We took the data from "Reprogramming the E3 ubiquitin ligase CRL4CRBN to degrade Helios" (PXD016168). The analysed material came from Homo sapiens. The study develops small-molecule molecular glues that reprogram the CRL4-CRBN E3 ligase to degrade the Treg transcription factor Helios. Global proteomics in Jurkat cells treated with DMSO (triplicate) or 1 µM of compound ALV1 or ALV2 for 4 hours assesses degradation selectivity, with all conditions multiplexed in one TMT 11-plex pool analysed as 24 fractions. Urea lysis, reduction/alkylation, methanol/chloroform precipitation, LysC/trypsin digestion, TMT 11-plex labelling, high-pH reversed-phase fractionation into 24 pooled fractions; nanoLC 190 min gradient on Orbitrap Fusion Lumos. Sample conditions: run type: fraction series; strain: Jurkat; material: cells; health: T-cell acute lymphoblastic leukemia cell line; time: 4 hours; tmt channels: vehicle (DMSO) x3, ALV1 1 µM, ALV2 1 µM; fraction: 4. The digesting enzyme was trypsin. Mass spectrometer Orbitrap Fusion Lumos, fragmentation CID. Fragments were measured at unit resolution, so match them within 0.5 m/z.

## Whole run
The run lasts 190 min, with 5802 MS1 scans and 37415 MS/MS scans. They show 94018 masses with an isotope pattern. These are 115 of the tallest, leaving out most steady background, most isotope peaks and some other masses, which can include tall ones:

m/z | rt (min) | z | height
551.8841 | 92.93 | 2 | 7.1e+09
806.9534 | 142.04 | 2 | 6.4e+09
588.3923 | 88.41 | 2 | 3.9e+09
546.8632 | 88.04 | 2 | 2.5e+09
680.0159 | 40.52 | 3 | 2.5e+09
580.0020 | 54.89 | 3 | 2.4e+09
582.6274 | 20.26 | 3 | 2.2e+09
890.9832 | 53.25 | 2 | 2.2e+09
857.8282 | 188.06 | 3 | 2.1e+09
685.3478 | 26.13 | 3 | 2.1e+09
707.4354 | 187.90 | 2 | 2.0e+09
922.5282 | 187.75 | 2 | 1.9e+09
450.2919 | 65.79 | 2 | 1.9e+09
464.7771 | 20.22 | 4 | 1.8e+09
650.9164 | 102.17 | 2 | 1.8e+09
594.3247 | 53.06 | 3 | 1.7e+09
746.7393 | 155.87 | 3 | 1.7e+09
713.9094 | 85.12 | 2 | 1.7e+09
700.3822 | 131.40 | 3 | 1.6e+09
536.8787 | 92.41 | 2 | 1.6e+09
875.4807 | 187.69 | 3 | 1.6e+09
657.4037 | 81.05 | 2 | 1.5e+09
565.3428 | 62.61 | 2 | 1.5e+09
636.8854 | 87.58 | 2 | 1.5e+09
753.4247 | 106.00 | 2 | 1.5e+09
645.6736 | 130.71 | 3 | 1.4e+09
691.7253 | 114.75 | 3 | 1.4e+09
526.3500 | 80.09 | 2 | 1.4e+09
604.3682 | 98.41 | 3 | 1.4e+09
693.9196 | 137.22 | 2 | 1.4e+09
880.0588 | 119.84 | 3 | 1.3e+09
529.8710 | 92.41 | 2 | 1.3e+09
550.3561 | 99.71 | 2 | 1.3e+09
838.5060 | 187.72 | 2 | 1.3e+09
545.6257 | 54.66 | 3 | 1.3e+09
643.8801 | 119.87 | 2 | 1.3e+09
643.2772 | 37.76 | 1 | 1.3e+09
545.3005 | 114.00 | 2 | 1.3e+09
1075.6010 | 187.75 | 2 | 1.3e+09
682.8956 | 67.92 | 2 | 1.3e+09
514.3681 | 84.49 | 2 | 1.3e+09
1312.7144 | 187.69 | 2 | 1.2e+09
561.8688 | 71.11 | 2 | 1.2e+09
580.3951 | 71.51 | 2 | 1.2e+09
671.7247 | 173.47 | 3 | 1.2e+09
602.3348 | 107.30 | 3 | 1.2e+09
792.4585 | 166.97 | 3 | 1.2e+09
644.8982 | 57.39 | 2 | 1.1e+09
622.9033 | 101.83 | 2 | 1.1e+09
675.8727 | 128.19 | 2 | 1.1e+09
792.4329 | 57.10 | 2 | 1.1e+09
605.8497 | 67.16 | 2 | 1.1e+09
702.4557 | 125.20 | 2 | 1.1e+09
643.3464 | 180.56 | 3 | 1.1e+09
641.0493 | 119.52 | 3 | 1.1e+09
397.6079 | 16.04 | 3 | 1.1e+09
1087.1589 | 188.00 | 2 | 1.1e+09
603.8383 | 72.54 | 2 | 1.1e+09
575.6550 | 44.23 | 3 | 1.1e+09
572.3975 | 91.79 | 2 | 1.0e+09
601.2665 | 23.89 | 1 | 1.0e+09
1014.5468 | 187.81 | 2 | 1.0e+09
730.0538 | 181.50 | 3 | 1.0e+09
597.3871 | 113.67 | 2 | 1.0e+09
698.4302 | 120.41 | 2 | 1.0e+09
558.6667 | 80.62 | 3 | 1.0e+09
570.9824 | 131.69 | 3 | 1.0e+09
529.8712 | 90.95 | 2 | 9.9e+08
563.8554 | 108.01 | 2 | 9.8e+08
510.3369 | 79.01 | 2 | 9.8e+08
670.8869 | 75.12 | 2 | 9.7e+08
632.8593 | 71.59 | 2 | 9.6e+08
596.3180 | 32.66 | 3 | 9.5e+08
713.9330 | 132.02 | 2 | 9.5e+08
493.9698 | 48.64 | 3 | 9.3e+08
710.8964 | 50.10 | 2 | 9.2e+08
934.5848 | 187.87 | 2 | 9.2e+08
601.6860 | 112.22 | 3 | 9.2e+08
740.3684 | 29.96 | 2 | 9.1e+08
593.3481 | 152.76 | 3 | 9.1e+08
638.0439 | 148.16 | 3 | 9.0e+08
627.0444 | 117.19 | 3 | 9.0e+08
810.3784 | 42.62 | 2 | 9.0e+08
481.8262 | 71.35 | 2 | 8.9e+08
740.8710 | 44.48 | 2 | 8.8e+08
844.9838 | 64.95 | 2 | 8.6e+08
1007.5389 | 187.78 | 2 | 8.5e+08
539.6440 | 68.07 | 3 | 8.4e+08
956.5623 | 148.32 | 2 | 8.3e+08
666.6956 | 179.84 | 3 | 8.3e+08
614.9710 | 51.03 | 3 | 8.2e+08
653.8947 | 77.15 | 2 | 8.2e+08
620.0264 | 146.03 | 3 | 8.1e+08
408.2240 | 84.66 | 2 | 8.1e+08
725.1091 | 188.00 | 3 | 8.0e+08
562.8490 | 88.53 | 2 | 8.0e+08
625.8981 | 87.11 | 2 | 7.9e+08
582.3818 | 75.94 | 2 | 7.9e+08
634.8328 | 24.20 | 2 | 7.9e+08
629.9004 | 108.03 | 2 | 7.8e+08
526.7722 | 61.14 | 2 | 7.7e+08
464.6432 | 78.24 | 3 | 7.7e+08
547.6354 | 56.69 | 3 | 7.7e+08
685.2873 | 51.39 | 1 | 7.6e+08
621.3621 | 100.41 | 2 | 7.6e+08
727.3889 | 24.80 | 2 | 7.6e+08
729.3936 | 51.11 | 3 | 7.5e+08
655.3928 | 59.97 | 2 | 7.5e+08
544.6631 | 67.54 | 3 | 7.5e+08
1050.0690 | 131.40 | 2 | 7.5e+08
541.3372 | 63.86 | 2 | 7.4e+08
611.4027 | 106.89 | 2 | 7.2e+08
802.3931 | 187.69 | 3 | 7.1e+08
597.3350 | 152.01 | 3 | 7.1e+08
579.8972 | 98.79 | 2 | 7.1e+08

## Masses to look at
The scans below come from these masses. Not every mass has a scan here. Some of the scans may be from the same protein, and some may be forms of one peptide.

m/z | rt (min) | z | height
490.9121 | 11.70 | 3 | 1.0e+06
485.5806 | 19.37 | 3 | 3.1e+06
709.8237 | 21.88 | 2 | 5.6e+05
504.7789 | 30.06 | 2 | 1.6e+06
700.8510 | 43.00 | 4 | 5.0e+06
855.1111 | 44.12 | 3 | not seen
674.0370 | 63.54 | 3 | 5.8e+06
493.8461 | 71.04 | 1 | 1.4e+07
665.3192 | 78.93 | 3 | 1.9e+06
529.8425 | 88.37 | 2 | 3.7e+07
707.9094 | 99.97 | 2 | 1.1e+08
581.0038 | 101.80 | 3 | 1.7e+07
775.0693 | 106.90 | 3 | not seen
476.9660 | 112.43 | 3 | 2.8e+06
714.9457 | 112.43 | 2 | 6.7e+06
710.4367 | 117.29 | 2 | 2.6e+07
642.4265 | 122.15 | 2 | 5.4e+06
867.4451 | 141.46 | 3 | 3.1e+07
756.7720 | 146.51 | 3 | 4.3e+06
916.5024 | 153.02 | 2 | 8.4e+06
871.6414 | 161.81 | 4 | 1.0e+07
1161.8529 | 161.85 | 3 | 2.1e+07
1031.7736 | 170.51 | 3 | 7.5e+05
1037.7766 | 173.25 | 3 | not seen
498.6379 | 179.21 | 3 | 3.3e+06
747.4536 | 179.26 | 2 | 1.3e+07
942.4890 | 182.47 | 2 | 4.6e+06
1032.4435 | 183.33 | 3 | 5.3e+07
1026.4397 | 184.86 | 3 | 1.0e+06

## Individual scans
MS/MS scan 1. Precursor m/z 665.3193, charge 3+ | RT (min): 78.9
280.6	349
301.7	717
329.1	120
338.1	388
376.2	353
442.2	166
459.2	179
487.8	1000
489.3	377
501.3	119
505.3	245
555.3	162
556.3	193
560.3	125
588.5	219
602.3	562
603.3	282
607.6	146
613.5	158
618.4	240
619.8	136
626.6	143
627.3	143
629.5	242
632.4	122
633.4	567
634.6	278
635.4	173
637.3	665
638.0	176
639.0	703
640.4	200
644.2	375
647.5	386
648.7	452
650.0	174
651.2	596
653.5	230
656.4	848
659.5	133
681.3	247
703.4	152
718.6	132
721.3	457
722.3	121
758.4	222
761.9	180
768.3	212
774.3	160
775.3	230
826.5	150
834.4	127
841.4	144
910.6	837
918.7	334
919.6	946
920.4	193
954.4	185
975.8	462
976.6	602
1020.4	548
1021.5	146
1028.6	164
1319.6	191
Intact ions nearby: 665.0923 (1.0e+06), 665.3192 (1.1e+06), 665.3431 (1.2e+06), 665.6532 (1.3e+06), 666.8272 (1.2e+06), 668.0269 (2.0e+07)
Peaks accounted for: 560.3 y4+, 280.6 y4++, 338.1 y5++ +D, 487.8 y8++ +ALD, 637.3 y11++ +LAD, 768.3 y13++ +FD, 459.2 b2+ +[TMT6plex]-ND, 721.3 b4+ +FD, 834.4 b5+ +L, 1020.4 b7+ +AD, 1319.6 b10+ +ALD, 910.6 b14++, 442.2 b2-NH3+, 703.4 b4-H2O+, 659.5 parent-H2O+++, 722.3 b4+ isotope, 1021.5 b7+ isotope
Top hit: [TMT6plex]-NDFDLADALDDRNDR [confident]

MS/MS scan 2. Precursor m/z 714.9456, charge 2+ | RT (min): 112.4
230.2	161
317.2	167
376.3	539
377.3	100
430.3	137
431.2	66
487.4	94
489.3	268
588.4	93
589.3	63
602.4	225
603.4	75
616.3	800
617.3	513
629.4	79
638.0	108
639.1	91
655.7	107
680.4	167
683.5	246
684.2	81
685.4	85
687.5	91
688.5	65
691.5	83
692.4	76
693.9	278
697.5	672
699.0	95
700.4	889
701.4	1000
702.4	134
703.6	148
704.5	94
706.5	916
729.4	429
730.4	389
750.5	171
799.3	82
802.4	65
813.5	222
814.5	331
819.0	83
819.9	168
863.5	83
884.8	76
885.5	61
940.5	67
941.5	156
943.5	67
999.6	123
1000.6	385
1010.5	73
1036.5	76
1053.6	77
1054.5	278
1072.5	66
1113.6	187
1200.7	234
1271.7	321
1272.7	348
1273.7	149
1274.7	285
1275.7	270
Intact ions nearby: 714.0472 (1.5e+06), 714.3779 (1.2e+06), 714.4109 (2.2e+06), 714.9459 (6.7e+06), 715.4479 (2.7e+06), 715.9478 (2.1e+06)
Peaks accounted for: 376.3 y1+ +K[TMT6plex], 489.3 y2+ +L, 700.4 y4+ +PN, 813.5 y5+ +L, 999.6 y7+ +GE, 317.2 b1+ +[TMT6plex]-S, 430.3 b2+ +L, 487.4 b3+ +G, 616.3 b4+ +E, 729.4 b5+ +L, 940.5 b7+ +PN, 1053.6 b8+ +L, 683.5 y4-NH3+, 1036.5 b8-NH3+, 377.3 y1+ isotope
Top hit: [TMT6plex]-SLGELPNLK[TMT6plex] [confident]

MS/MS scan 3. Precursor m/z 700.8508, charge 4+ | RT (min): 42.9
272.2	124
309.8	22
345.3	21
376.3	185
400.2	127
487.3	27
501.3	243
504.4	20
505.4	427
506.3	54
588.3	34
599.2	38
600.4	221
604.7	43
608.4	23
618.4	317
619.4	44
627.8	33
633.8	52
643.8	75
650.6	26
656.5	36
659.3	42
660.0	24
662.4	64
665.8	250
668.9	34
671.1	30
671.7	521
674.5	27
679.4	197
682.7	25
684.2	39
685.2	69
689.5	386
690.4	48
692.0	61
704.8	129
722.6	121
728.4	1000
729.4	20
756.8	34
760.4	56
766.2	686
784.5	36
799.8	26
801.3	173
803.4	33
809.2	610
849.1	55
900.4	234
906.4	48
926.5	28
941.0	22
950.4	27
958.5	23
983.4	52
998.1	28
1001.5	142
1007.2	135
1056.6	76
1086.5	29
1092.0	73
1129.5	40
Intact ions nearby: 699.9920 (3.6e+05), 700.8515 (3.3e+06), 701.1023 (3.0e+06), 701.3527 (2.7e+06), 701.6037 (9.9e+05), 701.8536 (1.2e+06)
Peaks accounted for: 376.3 y1+ +K[TMT6plex], 505.4 y2+ +E, 618.4 y3+ +L, 689.5 y4+ +A, 849.1 b13++, 906.4 b14++ +D, 1007.2 b16++ +SN, 671.7 b16+++, 1056.6 b17++ +V, 704.8 b17+++, 1092.0 b18++ +A, 728.4 b18+++, 766.2 b19+++ +L, 809.2 b20+++ +E, 487.3 y2-H2O+, 600.4 y3-H2O+, 926.5 b6-H2O+, 665.8 y16+++ or b16-H2O+++, 506.3 y2+ isotope, 619.4 y3+ isotope, 690.4 y4+ isotope
Top hit: [TMT6plex]-DSVYIHDHENGAEDSNVALEK[TMT6plex] [confident]

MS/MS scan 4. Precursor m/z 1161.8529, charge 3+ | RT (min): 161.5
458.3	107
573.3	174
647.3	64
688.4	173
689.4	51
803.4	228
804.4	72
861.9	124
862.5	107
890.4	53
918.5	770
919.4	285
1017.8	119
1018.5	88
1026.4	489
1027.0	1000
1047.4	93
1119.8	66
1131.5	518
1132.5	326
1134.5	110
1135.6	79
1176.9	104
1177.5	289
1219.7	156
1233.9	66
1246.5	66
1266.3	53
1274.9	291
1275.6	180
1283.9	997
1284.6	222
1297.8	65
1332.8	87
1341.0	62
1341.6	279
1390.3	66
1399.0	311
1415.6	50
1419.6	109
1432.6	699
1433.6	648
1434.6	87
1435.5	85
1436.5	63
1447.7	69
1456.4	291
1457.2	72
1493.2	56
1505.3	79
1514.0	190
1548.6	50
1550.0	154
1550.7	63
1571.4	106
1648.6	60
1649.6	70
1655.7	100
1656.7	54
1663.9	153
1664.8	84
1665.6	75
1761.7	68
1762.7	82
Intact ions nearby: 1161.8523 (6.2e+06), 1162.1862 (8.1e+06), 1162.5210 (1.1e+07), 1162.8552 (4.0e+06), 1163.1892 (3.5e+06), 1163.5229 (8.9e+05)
Peaks accounted for: 647.3 y5+, 890.4 y7+ +NE, 1018.5 y8+ +Q, 1131.5 y9+ +L, 1246.5 y10+ +D, 1432.6 y11+ +W, 1648.6 y13+ +TD, 1761.7 y14+ +I, 1283.9 y20++, 1341.0 y21++ +D, 1399.0 y22++ +D, 1456.4 y23++ +D, 1514.0 y24++ +D, 1571.4 y25++ +D, 458.3 b2+ +[TMT6plex]-ID, 573.3 b3+ +D, 688.4 b4+ +D, 803.4 b5+ +D, 1047.4 b7+ +DE, 861.9 b12++, 1026.4 b15++ +ITD, 1176.9 b17++ +WD, 1297.8 b19++ +LQ, 1419.6 b21++ +NE, 1550.0 b23++ +FN, 1415.6 y11-NH3+, 918.5 b13++ or b6+, 689.4 b4+ isotope, 804.4 b5+ isotope, 1132.5 y9+ isotope, 1433.6 y11+ isotope, 1649.6 y13+ isotope, 1762.7 y14+ isotope
Top hit: [TMT6plex]-IDDDDDERENFEITDWDLQNEFNPNR [confident]

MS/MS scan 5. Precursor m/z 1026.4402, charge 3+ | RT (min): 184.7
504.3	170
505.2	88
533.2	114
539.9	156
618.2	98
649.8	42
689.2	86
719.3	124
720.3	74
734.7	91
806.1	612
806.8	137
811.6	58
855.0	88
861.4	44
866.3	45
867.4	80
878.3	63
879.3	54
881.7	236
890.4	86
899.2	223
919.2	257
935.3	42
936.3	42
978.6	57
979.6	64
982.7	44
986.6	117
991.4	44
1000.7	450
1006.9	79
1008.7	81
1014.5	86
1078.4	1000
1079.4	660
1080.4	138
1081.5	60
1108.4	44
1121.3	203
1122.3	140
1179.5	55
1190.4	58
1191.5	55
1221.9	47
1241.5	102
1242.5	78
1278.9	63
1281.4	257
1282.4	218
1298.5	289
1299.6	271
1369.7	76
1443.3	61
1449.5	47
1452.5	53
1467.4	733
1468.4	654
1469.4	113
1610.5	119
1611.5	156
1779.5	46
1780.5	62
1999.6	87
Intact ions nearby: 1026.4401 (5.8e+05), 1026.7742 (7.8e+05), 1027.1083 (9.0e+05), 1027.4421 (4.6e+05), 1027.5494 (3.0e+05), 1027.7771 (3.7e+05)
Peaks accounted for: 504.3 y4+, 618.2 y5+ +N, 719.3 y6+ +T, 866.3 y7+ +F, 1078.4 y9+ +PD, 539.9 y9++, 1241.5 y10+ +Y, 1298.5 y11+ +G, 649.8 y11++, 1369.7 y12+ +A, 1610.5 y15+ +PGS, 806.1 y15++, 899.2 y16++ +W, 878.3 b6+, 935.3 b7+ +G, 1121.3 b8+ +W, 1281.4 b9+ +C[Carbamidomethyl], 1467.4 b10+ +W, 811.6 b12++ +PG, 855.0 b13++ +S, 1779.5 b14+ +A, 919.2 b15++ +G, 1999.6 b16+ +Y, 1000.7 b16++, 1449.5 b10-H2O+, 991.4 b16-H2O++, 1443.3 b24-H2O++, 720.3 y6+ isotope, 1079.4 y9+ isotope, 1122.3 b8+ isotope, 1242.5 y10+ isotope, 1282.4 b9+ isotope, 1299.6 y11+ isotope, 1468.4 b10+ isotope, 1780.5 b14+ isotope
Top hit: [TMT6plex]-D[Dehydrated]GSDYEGWC[Carbamidomethyl]WPGSAGYPDFTNPTMR [unlikely]; or [TMT6plex]-DGSD[Dehydrated]YEGWC[Carbamidomethyl]WPGSAGYPDFTNPTMR [unlikely]; or [TMT6plex]-DGS[Dehydrated]DYEGWC[Carbamidomethyl]WPGSAGYPDFTNPTMR [unlikely]; or [TMT6plex]-DGSDYE[Dehydrated]GWC[Carbamidomethyl]WPGSAGYPDFTNPTMR [unlikely]
Same sequence; the site is what is uncertain.

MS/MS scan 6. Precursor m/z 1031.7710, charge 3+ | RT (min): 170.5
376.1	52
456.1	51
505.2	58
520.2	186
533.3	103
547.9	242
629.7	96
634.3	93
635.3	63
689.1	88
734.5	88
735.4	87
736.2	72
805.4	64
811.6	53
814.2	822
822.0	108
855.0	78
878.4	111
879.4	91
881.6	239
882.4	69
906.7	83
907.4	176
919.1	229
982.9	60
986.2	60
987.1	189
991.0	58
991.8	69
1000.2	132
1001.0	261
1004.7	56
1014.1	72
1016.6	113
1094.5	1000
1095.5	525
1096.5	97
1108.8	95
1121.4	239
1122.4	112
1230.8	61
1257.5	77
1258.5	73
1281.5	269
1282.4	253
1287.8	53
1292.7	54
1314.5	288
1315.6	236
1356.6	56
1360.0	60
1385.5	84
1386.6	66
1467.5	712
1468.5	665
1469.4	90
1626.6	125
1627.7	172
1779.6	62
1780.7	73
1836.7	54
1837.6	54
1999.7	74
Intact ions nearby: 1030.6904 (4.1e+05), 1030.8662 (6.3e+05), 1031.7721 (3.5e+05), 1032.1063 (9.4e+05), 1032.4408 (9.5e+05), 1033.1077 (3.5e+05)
Peaks accounted for: 520.2 y4+, 634.3 y5+ +N, 735.4 y6+ +T, 1094.5 y9+ +PDF, 547.9 y9++, 1257.5 y10+ +Y, 1314.5 y11+ +G, 1385.5 y12+ +A, 1626.6 y15+ +PGS, 814.2 y15++, 906.7 y16++ +W, 987.1 y17++ +C[Carbamidomethyl], 1108.8 y19++ +GW, 878.4 b6+, 1121.4 b8+ +GW, 1281.5 b9+ +C[Carbamidomethyl], 1467.5 b10+ +W, 734.5 b10++, 855.0 b13++ +PGS, 1779.6 b14+ +A, 1836.7 b15+ +G, 919.1 b15++, 1999.7 b16+ +Y, 1000.2 b16++, 881.6 b14-H2O++, 1095.5 y9+ isotope, 1122.4 b8+ isotope, 1258.5 y10+ isotope, 1282.4 b9+ isotope, 1315.6 y11+ isotope, 1468.5 b10+ isotope, 1780.7 b14+ isotope, 1837.6 b15+ isotope
Top hit: [TMT6plex]-D[Dehydrated]GSDYEGWC[Carbamidomethyl]WPGSAGYPDFTNPTM[Oxidation]R [unlikely]; or [TMT6plex]-DGSD[Dehydrated]YEGWC[Carbamidomethyl]WPGSAGYPDFTNPTM[Oxidation]R [unlikely]; or [TMT6plex]-DGS[Dehydrated]DYEGWC[Carbamidomethyl]WPGSAGYPDFTNPTM[Oxidation]R [unlikely]; or [TMT6plex]-DGSDYE[Dehydrated]GWC[Carbamidomethyl]WPGSAGYPDFTNPTM[Oxidation]R [unlikely]
Same sequence; the site is what is uncertain.

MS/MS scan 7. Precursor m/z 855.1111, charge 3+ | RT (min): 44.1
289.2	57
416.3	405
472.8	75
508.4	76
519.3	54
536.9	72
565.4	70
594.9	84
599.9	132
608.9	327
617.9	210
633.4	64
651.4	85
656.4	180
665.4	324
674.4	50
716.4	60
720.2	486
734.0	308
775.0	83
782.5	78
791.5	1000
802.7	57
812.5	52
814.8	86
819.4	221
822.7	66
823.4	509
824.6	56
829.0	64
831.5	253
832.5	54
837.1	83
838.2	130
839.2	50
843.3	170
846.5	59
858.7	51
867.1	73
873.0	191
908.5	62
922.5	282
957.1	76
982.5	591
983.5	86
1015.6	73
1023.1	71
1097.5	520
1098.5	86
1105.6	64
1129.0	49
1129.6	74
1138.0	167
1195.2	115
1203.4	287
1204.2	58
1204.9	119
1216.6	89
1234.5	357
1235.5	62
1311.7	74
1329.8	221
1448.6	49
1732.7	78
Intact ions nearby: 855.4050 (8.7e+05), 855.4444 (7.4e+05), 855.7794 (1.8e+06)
Peaks accounted for: 289.2 y2+ +NR, 519.3 y4+ +TE, 633.4 y5+ +N, 720.2 y6+ +S, 819.4 y7+ +V, 982.5 y8+ +Y, 1097.5 y9+ +D, 1234.5 y10+ +H, 617.9 y10++, 674.4 y11++ +L, 775.0 y14++ +GGS, 1732.7 y16+ +LA, 867.1 y16++, 716.4 b2+ +[TMT6plex]-K[TMT6plex]E, 831.5 b3+ +D, 416.3 b3++, 1015.6 b5+ +LA, 508.4 b5++, 536.9 b6++ +G, 1129.6 b7+ +G, 565.4 b7++, 1216.6 b8+ +S, 608.9 b8++, 1329.8 b9+ +L, 665.4 b9++, 734.0 b10++ +H, 791.5 b11++ +D, 873.0 b12++ +Y, 922.5 b13++ +V, 1023.1 b15++ +SN, 1138.0 b17++ +TE, 1195.2 b18++ +N, 599.9 b8-H2O++, 1311.7 b9-H2O+, 656.4 b9-H2O++, 782.5 b11-H2O++, 957.1 b14-H2O++, 1129.0 b17-H2O++, 832.5 b3+ isotope, 983.5 y8+ isotope, 1098.5 y9+ isotope, 1235.5 y10+ isotope
Top hit: [TMT6plex]-K[TMT6plex]EDLAGGSLHDYVSNTENR [confident]

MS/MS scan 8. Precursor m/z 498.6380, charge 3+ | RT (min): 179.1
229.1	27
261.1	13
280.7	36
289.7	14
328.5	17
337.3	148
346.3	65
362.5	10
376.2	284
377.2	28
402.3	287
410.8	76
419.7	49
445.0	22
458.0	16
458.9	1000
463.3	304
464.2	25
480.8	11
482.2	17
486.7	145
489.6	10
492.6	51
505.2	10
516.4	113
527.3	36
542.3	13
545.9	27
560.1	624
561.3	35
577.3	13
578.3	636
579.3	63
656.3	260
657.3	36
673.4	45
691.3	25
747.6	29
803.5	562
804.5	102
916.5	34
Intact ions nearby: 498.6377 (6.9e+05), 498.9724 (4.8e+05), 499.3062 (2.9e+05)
Peaks accounted for: 376.2 y1+ +K[TMT6plex], 463.3 y2+ +S, 578.3 y3+ +D, 691.3 y4+ +L, 346.3 y4++, 419.7 y5++ +F, 527.3 b3+ +[TMT6plex]-IAL, 656.3 b4+ +E, 803.5 b5+ +F, 402.3 b5++, 916.5 b6+ +L, 458.9 b6++, 516.4 b7++ +D, 560.1 b8++ +S, 673.4 y4-H2O+, 337.3 y4-H2O++, 410.8 y5-H2O++, 492.6 parent-H2O+++, 377.2 y1+ isotope, 464.2 y2+ isotope, 579.3 y3+ isotope, 657.3 b4+ isotope, 804.5 b5+ isotope
Top hit: [TMT6plex]-IALEFLDSK[TMT6plex] [confident]

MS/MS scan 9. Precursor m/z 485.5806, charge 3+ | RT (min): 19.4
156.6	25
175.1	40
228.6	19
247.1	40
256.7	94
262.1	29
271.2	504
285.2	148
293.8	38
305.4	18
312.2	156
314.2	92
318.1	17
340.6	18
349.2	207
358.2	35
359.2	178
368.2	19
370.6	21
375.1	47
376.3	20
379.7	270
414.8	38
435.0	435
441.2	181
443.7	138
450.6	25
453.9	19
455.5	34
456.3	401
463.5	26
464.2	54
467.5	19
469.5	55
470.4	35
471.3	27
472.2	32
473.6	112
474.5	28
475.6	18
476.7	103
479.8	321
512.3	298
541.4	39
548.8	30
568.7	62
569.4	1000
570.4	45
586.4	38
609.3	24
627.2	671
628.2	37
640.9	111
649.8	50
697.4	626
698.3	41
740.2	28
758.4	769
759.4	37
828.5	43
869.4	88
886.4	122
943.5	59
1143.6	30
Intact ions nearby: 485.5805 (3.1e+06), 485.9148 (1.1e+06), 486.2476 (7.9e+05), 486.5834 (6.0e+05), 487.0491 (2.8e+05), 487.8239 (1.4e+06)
Peaks accounted for: 175.1 y1+ +R, 312.2 y2+ +H, 156.6 y2++, 441.2 y3+ +E, 512.3 y4+ +A, 256.7 y4++, 627.2 y5+ +D, 314.2 y5++, 758.4 y6+ +M, 379.7 y6++, 886.4 y7+ +Q, 443.7 y7++, 548.8 y9++ +PI, 359.2 b1+ +[TMT6plex]-E, 456.3 b2+ +P, 569.4 b3+ +I, 285.2 b3++, 697.4 b4+ +Q, 349.2 b4++, 828.5 b5+ +M, 414.8 b5++, 943.5 b6+ +D, 472.2 b6++, 1143.6 b8+ +AE, 640.9 b9++ +H, 609.3 y5-H2O+, 869.4 y7-NH3+, 541.4 a3+, 479.8 parent-H2O+++, 570.4 b3+ isotope, 628.2 y5+ isotope, 698.3 b4+ isotope, 759.4 y6+ isotope
Top hit: [TMT6plex]-EPIQMDAEHR [confident]

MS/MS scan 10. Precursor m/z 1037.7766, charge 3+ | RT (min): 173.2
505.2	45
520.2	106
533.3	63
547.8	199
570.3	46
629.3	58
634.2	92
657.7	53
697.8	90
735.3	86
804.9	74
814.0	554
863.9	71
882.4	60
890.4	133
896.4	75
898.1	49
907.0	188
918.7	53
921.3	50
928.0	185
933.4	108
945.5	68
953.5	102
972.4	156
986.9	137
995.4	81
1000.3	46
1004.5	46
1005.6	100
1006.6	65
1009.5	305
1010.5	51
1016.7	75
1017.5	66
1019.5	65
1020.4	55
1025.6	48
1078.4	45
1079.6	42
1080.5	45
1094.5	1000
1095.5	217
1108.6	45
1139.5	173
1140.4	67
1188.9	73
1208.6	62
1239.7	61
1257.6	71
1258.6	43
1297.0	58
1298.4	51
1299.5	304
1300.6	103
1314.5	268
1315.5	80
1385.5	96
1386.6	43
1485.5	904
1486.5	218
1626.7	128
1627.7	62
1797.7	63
Peaks accounted for: 520.2 y4+, 634.2 y5+ +N, 735.3 y6+ +T, 882.4 y7+ +F, 1094.5 y9+ +PD, 547.8 y9++, 1257.6 y10+ +Y, 629.3 y10++, 1314.5 y11+ +G, 657.7 y11++, 1385.5 y12+ +A, 1626.7 y15+ +PGS, 814.0 y15++, 907.0 y16++ +W, 986.9 y17++ +C[Carbamidomethyl], 1108.6 y19++ +GW, 896.4 b6+, 953.5 b7+ +G, 1139.5 b8+ +W, 1299.5 b9+ +C[Carbamidomethyl], 1485.5 b10+ +W, 863.9 b13++ +PGS, 1797.7 b14+ +A, 928.0 b15++ +G, 1009.5 b16++ +Y, 1188.9 b19++ +PDF, 804.9 y15-H2O++, 890.4 b14-H2O++, 1095.5 y9+ isotope, 1140.4 b8+ isotope, 1258.6 y10+ isotope, 1300.6 b9+ isotope, 1315.5 y11+ isotope, 1486.5 b10+ isotope, 1627.7 y15+ isotope
Top hit: [TMT6plex]-DGSDYEGWC[Carbamidomethyl]WPGSAGYPDFTNPTM[Oxidation]R [confident]

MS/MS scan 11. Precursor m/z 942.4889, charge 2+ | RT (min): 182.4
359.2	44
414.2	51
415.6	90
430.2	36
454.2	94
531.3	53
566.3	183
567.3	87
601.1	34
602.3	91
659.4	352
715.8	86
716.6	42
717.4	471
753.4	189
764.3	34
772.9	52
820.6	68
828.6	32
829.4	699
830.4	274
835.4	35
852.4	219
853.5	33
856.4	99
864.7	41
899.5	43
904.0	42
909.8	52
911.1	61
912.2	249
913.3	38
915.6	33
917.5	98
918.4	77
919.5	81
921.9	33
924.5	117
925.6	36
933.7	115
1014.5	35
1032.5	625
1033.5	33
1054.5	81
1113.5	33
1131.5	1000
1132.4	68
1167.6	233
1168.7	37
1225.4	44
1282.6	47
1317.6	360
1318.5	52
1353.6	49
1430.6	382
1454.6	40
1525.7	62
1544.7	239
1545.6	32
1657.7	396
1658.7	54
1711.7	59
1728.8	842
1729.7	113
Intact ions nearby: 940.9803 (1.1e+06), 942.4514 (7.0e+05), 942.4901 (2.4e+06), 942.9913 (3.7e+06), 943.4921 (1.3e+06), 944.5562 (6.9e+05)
Peaks accounted for: 454.2 y4+, 567.3 y5+ +L, 753.4 y6+ +W, 852.4 y7+ +V, 1054.5 y9+ +SD, 1167.6 y10+ +I, 1282.6 y11+ +D, 1353.6 y12+ +A, 1454.6 y13+ +T, 1525.7 y14+ +A, 359.2 b1+ +[TMT6plex]-E, 430.2 b2+ +A, 531.3 b3+ +T, 602.3 b4+ +A, 717.4 b5+ +D, 830.4 b6+ +I, 917.5 b7+ +S, 1032.5 b8+ +D, 1131.5 b9+ +V, 1317.6 b10+ +W, 1430.6 b11+ +L, 1544.7 b12+ +N, 1657.7 b13+ +L, 1728.8 b14+ +A, 835.4 y7-NH3+, 899.5 b7-H2O+, 1014.5 b8-H2O+, 1113.5 b9-H2O+, 933.7 parent-H2O++, 853.5 y7+ isotope, 1033.5 b8+ isotope, 1132.4 b9+ isotope, 1168.7 y10+ isotope, 1318.5 b10+ isotope, 1545.6 b12+ isotope, 1658.7 b13+ isotope, 1729.7 b14+ isotope
Top hit: [TMT6plex]-EATADISDVWLNLAH [confident]

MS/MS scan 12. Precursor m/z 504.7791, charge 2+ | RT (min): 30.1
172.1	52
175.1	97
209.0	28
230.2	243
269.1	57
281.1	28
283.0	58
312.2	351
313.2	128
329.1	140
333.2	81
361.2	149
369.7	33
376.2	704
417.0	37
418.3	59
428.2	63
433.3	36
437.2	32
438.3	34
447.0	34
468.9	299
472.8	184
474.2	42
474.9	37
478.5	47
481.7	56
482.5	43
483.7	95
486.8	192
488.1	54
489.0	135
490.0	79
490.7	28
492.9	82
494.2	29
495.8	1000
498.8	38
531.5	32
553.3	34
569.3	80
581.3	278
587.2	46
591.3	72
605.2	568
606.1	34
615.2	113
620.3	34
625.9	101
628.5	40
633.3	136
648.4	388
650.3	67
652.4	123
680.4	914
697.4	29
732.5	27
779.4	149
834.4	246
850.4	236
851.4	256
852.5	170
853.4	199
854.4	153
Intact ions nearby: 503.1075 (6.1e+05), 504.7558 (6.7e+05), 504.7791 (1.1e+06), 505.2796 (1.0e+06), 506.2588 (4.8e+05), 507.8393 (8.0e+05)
Peaks accounted for: 175.1 y1+ +R, 329.1 y3+ +PG, 428.2 y4+ +V, 591.3 y5+ +Y, 648.4 y6+ +G, 361.2 b1+ +[TMT6plex]-M, 418.3 b2+ +G, 581.3 b3+ +Y, 680.4 b4+ +V, 834.4 b6+ +PG, 312.2 y3-NH3+, 333.2 a1+, 553.3 a3+, 652.4 a4+, 495.8 parent-H2O++
Top hit: [TMT6plex]-MGYVPGR [confident]

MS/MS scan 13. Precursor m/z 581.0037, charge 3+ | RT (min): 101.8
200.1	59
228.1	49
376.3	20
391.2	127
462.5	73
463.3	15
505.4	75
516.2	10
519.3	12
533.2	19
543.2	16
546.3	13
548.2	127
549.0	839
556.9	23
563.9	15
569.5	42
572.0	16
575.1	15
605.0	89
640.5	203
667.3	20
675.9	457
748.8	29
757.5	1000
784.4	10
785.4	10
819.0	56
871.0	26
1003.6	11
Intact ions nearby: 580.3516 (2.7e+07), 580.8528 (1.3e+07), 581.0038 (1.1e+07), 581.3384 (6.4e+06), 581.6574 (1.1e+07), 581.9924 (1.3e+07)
Peaks accounted for: 376.3 y1+ +K[TMT6plex], 548.2 y9++, 605.0 y10++ +N, 640.5 y11++ +A, 675.9 y12++ +A, 757.5 y13++ +Y, 228.1 b2+ +NL, 391.2 b3+ +Y, 533.2 b5+ +AA, 200.1 a2+
Top hit: NLYAANGIGAVLAHK[TMT6plex] [confident]

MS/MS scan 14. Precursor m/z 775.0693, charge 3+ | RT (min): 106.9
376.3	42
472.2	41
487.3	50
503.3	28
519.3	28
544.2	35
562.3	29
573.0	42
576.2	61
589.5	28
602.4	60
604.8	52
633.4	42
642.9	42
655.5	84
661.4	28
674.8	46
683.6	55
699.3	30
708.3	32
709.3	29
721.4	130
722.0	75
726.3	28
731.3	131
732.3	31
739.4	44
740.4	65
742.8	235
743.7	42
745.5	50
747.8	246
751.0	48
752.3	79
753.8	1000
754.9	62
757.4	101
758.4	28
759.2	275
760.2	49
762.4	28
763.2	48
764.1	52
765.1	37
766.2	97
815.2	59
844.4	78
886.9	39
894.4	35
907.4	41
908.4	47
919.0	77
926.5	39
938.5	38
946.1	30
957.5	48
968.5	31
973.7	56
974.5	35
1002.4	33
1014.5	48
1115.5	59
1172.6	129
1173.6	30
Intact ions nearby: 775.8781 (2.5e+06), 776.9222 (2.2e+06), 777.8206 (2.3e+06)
Peaks accounted for: 487.3 y5+, 602.4 y6+ +D, 731.3 y7+ +E, 844.4 y8+ +L, 957.5 y9+ +L, 1115.5 y11+ +GT, 1172.6 y12+ +G, 655.5 y13++ +H, 926.5 y18++, 472.2 b2+ +[TMT6plex]-LE, 1014.5 b7+, 732.3 y7+ isotope, 1173.6 y12+ isotope
Top hit: [TMT6plex]-LEPNSPM[Oxidation]HGGTLLEDVVGGR [confident]

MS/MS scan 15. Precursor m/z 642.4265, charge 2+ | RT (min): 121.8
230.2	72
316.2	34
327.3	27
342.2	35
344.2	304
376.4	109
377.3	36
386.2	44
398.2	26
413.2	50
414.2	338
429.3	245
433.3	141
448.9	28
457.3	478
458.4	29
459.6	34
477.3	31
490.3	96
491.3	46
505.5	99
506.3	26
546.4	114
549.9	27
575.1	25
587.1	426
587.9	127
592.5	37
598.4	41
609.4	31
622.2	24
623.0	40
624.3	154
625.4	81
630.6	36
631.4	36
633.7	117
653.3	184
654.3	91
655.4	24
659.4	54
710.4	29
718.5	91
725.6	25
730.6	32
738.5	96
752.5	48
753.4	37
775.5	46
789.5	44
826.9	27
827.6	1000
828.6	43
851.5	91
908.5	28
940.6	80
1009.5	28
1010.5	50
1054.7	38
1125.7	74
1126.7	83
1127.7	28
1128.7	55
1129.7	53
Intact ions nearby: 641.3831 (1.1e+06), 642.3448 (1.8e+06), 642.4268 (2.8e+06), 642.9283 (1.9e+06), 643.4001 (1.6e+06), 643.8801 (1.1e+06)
Peaks accounted for: 376.4 y1+ +K[TMT6plex], 433.3 y2+ +G, 546.4 y3+ +L, 659.4 y4+ +L, 730.6 y5+ +A, 827.6 y6+ +P, 414.2 y6++, 940.6 y7+ +I, 344.2 b1+ +[TMT6plex]-N, 457.3 b2+ +I, 625.4 b4+ +PA, 738.5 b5+ +L, 851.5 b6+ +L, 908.5 b7+ +G, 316.2 a1+, 429.3 a2+, 710.4 a5+, 633.7 parent-H2O++, 377.3 y1+ isotope, 458.4 b2+ isotope, 828.6 y6+ isotope
Top hit: [TMT6plex]-NIPALLGK[TMT6plex] [confident]

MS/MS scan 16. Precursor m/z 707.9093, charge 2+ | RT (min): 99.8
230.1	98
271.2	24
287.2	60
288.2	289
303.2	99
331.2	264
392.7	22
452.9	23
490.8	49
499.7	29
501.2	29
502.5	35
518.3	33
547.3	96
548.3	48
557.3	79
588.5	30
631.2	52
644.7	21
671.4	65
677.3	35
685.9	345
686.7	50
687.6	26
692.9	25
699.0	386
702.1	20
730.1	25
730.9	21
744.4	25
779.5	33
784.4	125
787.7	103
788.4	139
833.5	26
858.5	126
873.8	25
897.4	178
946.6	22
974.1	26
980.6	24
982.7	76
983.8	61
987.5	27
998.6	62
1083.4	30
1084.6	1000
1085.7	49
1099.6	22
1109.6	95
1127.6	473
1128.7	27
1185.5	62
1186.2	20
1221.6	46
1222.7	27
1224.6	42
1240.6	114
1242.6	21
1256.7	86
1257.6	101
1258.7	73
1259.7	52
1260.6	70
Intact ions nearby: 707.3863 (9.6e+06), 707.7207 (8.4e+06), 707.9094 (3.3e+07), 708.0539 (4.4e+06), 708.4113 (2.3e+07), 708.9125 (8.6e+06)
Peaks accounted for: 288.2 y2+ +IR, 518.3 y4+ +TE, 744.4 y6+ +LI, 858.5 y7+ +N, 987.5 y8+ +E, 1084.6 y9+ +P, 331.2 b1+ +[TMT6plex]-T, 557.3 b3+ +PE, 671.4 b4+ +N, 784.4 b5+ +L, 897.4 b6+ +I, 998.6 b7+ +T, 1127.6 b8+ +E, 1240.6 b9+ +I, 271.2 y2-NH3+, 501.2 y4-NH3+, 980.6 b7-H2O+, 1109.6 b8-H2O+, 303.2 a1+, 699.0 parent-H2O++, 1085.7 y9+ isotope, 1128.7 b8+ isotope
Top hit: [TMT6plex]-TPENLITEIR [confident]

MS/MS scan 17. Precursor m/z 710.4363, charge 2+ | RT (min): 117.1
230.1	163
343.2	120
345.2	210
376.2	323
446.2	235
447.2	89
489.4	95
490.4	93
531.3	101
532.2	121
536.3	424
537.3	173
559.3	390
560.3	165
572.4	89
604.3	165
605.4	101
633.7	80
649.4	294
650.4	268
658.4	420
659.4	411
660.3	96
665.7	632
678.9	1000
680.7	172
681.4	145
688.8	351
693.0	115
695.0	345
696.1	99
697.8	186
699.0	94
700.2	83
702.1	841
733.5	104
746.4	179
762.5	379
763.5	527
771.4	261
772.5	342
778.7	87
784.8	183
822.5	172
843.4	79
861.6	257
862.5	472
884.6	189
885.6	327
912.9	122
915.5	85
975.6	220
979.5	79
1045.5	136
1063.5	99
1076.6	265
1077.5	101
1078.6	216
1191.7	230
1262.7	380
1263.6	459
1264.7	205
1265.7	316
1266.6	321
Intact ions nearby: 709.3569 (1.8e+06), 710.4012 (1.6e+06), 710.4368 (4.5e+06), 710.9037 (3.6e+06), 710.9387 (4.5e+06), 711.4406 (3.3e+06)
Peaks accounted for: 376.2 y1+ +K[TMT6plex], 536.3 y2+ +C[Carbamidomethyl], 649.4 y3+ +L, 762.5 y4+ +L, 861.6 y5+ +V, 345.2 b1+ +[TMT6plex]-D, 446.2 b2+ +T, 559.3 b3+ +I, 658.4 b4+ +V, 771.4 b5+ +L, 884.6 b6+ +L, 843.4 y5-H2O+, 531.3 a3+, 447.2 b2+ isotope, 537.3 y2+ isotope, 560.3 b3+ isotope
Top hit: [TMT6plex]-DTIVLLC[Carbamidomethyl]K[TMT6plex] [confident]

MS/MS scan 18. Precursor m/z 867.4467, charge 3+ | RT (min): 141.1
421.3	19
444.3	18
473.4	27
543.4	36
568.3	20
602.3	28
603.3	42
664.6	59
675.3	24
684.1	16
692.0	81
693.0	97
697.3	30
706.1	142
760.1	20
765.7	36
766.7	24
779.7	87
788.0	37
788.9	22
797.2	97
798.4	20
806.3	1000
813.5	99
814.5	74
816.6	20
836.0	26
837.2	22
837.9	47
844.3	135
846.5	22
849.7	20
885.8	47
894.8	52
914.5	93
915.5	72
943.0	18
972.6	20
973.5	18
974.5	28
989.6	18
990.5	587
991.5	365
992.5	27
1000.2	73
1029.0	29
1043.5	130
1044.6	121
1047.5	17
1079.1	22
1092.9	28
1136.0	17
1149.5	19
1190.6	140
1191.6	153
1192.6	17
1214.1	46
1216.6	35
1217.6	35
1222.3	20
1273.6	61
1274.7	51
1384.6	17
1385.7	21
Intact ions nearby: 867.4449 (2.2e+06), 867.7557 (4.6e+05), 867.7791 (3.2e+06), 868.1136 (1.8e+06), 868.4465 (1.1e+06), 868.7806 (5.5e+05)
Peaks accounted for: 603.3 y4+, 813.5 y6+ +PI, 914.5 y7+ +T, 1043.5 y8+ +E, 1190.6 y9+ +F, 693.0 y11++ +GH, 806.3 y13++ +PE, 1079.1 y19++, 444.3 b2+ +[TMT6plex]-TL, 543.4 b3+ +V, 990.5 b8+, 1216.6 b10+ +PE, 1273.6 b11+ +G, 706.1 b12++ +H, 779.7 b13++ +F, 844.3 b14++ +E, 602.3 a4+, 797.2 y13-H2O++ or y13-NH3++, 991.5 b8+ isotope, 1274.7 b11+ isotope
Top hit: [TMT6plex]-TLVSSSADPEGHFETPIWIER [confident]

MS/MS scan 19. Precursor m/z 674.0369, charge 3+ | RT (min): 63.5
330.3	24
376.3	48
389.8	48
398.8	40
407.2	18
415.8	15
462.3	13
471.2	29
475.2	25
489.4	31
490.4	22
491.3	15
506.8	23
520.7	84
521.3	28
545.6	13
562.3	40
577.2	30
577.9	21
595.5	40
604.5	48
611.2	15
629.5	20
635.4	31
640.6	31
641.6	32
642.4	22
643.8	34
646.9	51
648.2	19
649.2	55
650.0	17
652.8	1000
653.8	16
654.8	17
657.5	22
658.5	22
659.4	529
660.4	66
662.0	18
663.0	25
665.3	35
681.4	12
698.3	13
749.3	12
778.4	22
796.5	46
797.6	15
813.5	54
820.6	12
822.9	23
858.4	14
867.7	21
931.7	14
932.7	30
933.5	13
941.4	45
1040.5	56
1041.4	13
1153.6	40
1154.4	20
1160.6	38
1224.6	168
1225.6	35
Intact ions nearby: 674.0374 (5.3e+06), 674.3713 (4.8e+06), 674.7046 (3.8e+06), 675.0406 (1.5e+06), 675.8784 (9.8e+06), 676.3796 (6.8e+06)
Peaks accounted for: 376.3 y1+ +K[TMT6plex], 562.3 y3+ +SV, 659.4 y4+ +P, 330.3 y4++, 796.5 y5+ +H, 398.8 y5++, 813.5 b5+, 941.4 b6+ +Q, 1040.5 b7+ +V, 520.7 b7++, 1153.6 b8+ +L, 1224.6 b9+ +A, 822.9 b13++, 652.8 y10-H2O++, 660.4 y4+ isotope, 797.6 y5+ isotope, 1041.4 b7+ isotope, 1154.4 b8+ isotope, 1225.6 b9+ isotope
Top hit: [TMT6plex]-SM[Oxidation]FSDQVLAHPSVK[TMT6plex] [confident]

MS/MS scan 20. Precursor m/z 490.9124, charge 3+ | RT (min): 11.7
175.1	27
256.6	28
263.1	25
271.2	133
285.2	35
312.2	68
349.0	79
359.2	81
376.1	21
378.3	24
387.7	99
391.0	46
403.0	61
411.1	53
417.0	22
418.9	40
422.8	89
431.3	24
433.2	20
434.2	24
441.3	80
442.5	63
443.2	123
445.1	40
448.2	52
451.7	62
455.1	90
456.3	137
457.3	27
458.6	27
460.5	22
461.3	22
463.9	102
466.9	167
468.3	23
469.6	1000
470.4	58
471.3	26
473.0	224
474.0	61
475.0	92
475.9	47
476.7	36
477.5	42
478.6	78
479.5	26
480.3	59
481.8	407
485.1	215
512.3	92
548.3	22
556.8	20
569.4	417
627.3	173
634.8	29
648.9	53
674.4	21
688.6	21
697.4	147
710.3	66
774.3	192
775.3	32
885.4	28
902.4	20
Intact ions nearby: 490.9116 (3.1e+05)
Relative to scan 9, this peptide measures about 16.00 Da heavier. Shared peaks include scan 9's b2+, b3+, b4+, y1+, y2+, y3+, y4+ and y5+. Shifted by that mass, divided by the ion's charge: scan 9's b5++ to 422.8, b6++ to 480.3, b9++ to 648.9, y6+ to 774.3, y6++ to 387.7.
Peaks accounted for: 175.1 y1+ +R, 312.2 y2+ +H, 441.3 y3+ +E, 512.3 y4+ +A, 627.3 y5+ +D, 774.3 y6+ +M[Oxidation], 387.7 y6++, 902.4 y7+ +Q, 451.7 y7++, 359.2 b1+ +[TMT6plex]-E, 456.3 b2+ +P, 569.4 b3+ +I, 697.4 b4+ +Q, 422.8 b5++ +M[Oxidation], 480.3 b6++ +D, 648.9 b9++ +AEH, 885.4 y7-NH3+, 443.2 y7-NH3++ or y7-H2O++, 485.1 parent-H2O+++, 457.3 b2+ isotope, 775.3 y6+ isotope
Top hit: [TMT6plex]-EPIQM[Oxidation]DAEHR [confident]

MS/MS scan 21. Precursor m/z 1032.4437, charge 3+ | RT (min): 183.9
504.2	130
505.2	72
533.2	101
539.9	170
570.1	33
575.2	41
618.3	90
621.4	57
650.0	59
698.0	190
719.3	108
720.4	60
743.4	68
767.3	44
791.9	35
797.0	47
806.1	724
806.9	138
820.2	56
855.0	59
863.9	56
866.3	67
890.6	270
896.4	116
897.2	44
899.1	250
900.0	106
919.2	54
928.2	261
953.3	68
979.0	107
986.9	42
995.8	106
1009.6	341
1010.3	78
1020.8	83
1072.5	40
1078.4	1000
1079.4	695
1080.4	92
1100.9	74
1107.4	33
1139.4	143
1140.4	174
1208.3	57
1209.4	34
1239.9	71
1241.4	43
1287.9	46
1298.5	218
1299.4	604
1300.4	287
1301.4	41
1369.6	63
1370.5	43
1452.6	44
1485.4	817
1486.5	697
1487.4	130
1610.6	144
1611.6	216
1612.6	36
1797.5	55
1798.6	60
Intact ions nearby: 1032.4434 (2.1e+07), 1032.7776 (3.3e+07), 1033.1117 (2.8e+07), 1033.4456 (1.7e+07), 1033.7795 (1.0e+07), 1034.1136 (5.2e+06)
Compared with scan 10, this peptide measures about 16.00 Da lighter. Recurring here: scan 10's b7+, b8+, b9+, b10+, b13++, b14+, b15++ and b16++. Shifted by that mass: that scan's y4+ to 504.2, y5+ to 618.3, y6+ to 719.3, y7+ to 866.3, y9+ to 1078.4.
Peaks accounted for: 504.2 y4+, 618.3 y5+ +N, 719.3 y6+ +T, 866.3 y7+ +F, 1078.4 y9+ +PD, 539.9 y9++, 1241.4 y10+ +Y, 621.4 y10++, 1298.5 y11+ +G, 1369.6 y12+ +A, 1610.6 y15+ +PGS, 806.1 y15++, 899.1 y16++ +W, 979.0 y17++ +C[Carbamidomethyl], 1100.9 y19++ +GW, 767.3 b5+, 896.4 b6+ +E, 953.3 b7+ +G, 1139.4 b8+ +W, 1299.4 b9+ +C[Carbamidomethyl], 1485.4 b10+ +W, 820.2 b12++ +PG, 863.9 b13++ +S, 1797.5 b14+ +A, 928.2 b15++ +G, 1009.6 b16++ +Y, 855.0 b13-H2O++, 890.6 b14-H2O++ or y16-NH3++, 720.4 y6+ isotope, 897.2 b6+ isotope, 1079.4 y9+ isotope, 1300.4 b9+ isotope, 1370.5 y12+ isotope, 1486.5 b10+ isotope, 1798.6 b14+ isotope
Top hit: [TMT6plex]-DGSDYEGWC[Carbamidomethyl]WPGSAGYPDFTNPTMR [confident]

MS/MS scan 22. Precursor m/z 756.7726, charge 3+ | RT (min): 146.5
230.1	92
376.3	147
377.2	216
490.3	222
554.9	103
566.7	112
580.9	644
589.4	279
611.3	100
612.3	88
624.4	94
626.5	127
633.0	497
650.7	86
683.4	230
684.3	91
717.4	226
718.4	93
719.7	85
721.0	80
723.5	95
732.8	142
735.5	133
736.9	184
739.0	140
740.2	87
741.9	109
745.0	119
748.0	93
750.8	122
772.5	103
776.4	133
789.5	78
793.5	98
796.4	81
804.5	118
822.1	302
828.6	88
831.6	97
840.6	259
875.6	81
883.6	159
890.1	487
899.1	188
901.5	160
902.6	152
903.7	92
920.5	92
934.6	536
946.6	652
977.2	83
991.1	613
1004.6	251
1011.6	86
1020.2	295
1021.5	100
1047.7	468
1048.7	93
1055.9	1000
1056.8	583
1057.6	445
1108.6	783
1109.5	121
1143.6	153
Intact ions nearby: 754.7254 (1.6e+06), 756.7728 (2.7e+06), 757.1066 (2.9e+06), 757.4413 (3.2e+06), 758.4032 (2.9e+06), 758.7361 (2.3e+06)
Peaks accounted for: 626.5 y6+, 683.4 y7+ +G, 796.4 y8+ +L, 883.6 y9+ +S, 1011.6 y11+ +GA, 1108.6 y12+ +P, 554.9 y12++, 633.0 y13++ +R, 732.8 y15++ +AE, 840.6 y17++ +QS, 890.1 y18++ +V, 946.6 y19++ +L, 377.2 b1+ +[TMT6plex]-F, 490.3 b2+ +L, 589.4 b3+ +V, 717.4 b4+ +Q, 804.5 b5+ +S, 875.6 b6+ +A, 1004.6 b7+ +E, 580.9 b8++ +R, 736.9 b12++, 793.5 b13++ +L, 822.1 b14++ +G, 899.1 b16++ +PG, 934.6 b17++ +A, 991.1 b18++ +L, 1047.7 b19++ +L, 776.4 y16++ or a5+, 750.8 parent-H2O+++, 684.3 y7+ isotope, 718.4 b4+ isotope, 1109.5 y12+ isotope
Top hit: [TMT6plex]-FLVQSAERPGASLGPGALLR [confident]

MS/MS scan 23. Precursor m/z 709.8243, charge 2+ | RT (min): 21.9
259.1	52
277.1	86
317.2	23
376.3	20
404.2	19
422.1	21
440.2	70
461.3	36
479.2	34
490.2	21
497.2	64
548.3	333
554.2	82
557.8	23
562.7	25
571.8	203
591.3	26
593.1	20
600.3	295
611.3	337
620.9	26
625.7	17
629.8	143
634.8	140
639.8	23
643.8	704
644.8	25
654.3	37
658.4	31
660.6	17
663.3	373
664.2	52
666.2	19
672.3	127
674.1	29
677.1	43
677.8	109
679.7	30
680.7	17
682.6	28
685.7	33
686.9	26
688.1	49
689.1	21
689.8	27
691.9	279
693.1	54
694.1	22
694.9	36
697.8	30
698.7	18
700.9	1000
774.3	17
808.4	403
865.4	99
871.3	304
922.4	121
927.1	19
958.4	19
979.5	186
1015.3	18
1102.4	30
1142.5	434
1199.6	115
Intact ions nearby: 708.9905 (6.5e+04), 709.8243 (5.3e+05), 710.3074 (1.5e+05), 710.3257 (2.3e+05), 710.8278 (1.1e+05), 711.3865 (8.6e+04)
Peaks accounted for: 277.1 y4+, 440.2 y5+ +Y, 497.2 y6+ +G, 554.2 y7+ +G, 611.3 y8+ +G, 871.3 y10+ +PY, 1102.4 y13+ +SGS, 317.2 b1+ +[TMT6plex]-S, 404.2 b2+ +S, 461.3 b3+ +G, 548.3 b4+ +S, 808.4 b6+ +PY, 865.4 b7+ +G, 922.4 b8+ +G, 979.5 b9+ +G, 1142.5 b10+ +Y, 1199.6 b11+ +G, 259.1 y4-H2O+, 422.1 y5-H2O+, 479.2 y6-H2O+, 376.3 a2+, 700.9 parent-H2O++
Top hit: [TMT6plex]-SSGSPYGGGYGSGG [confident]

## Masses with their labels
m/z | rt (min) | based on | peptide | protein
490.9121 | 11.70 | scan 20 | [TMT6plex]-EPIQM[Oxidation]DAEHR | HAUS6
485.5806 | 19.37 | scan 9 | [TMT6plex]-EPIQMDAEHR | HAUS6
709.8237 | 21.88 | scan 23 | [TMT6plex]-SSGSPYGGGYGSGG | HNRNPA3
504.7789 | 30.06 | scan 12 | [TMT6plex]-MGYVPGR | TFIP11
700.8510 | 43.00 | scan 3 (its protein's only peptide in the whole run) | [TMT6plex]-DSVYIHDHENGAEDSNVALEK[TMT6plex] | MAPKAPK5 (rests on one peptide)
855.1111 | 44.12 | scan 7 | [TMT6plex]-K[TMT6plex]EDLAGGSLHDYVSNTENR | GIMAP1
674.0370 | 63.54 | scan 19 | [TMT6plex]-SM[Oxidation]FSDQVLAHPSVK[TMT6plex] | TFIP11
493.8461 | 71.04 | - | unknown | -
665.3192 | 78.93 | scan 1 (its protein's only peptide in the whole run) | [TMT6plex]-NDFDLADALDDRNDR | CD99L2 (rests on one peptide)
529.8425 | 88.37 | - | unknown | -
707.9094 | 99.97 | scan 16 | [TMT6plex]-TPENLITEIR | HAUS6
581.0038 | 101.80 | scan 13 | NLYAANGIGAVLAHK[TMT6plex] | CTR9
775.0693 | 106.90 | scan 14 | [TMT6plex]-LEPNSPM[Oxidation]HGGTLLEDVVGGR | HAUS6
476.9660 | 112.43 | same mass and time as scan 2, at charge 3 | [TMT6plex]-SLGELPNLK[TMT6plex] | HAUS6
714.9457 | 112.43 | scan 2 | [TMT6plex]-SLGELPNLK[TMT6plex] | HAUS6
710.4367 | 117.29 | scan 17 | [TMT6plex]-DTIVLLC[Carbamidomethyl]K[TMT6plex] | PDCD6IP
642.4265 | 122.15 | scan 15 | [TMT6plex]-NIPALLGK[TMT6plex] | CTR9
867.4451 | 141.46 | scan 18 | [TMT6plex]-TLVSSSADPEGHFETPIWIER | GANAB
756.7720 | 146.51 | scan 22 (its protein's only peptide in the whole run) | [TMT6plex]-FLVQSAERPGASLGPGALLR | FBRSL1 (rests on one peptide)
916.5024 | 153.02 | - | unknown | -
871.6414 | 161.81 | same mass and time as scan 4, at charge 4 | [TMT6plex]-IDDDDDERENFEITDWDLQNEFNPNR | TFIP11
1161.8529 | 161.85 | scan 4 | [TMT6plex]-IDDDDDERENFEITDWDLQNEFNPNR | TFIP11
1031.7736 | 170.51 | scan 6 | [TMT6plex]-D[Dehydrated]GSDYEGWC[Carbamidomethyl]WPGSAGYPDFTNPTM[Oxidation]R (site uncertain) | GANAB
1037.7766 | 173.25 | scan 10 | [TMT6plex]-DGSDYEGWC[Carbamidomethyl]WPGSAGYPDFTNPTM[Oxidation]R | GANAB
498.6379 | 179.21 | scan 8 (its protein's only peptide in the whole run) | [TMT6plex]-IALEFLDSK[TMT6plex] | FASTKD1 (rests on one peptide)
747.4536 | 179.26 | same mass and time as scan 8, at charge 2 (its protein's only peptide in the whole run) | [TMT6plex]-IALEFLDSK[TMT6plex] | FASTKD1 (rests on one peptide)
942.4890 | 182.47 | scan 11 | [TMT6plex]-EATADISDVWLNLAH | CTR9
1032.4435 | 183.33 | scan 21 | [TMT6plex]-DGSDYEGWC[Carbamidomethyl]WPGSAGYPDFTNPTMR | GANAB
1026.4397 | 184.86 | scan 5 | [TMT6plex]-D[Dehydrated]GSDYEGWC[Carbamidomethyl]WPGSAGYPDFTNPTMR (site uncertain) | GANAB

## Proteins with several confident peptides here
- Scans 2, 9, 14, 16 and 20: 4 peptides of HAUS augmin-like complex subunit 6 (HAUS6, Q7Z4H7). These scans cover residues 584-593, 609-618, 801-820 and 927-935 of its 955 residues.
- Scans 4, 12 and 19: 3 peptides of Tuftelin-interacting protein 11 (TFIP11, Q9UBB9). These scans cover residues 14-39, 160-166 and 688-701 of its 837 residues.
- Scans 5, 6, 10, 18 and 21: 2 peptides of Neutral alpha-glucosidase AB (GANAB, Q14697). These scans cover residues 494-518 and 871-891 of its 944 residues.
- Scans 11, 13 and 15: 3 peptides of RNA polymerase-associated protein CTR9 homolog (CTR9, Q6PD62). These scans cover residues 162-169, 646-660 and 675-689 of its 1173 residues.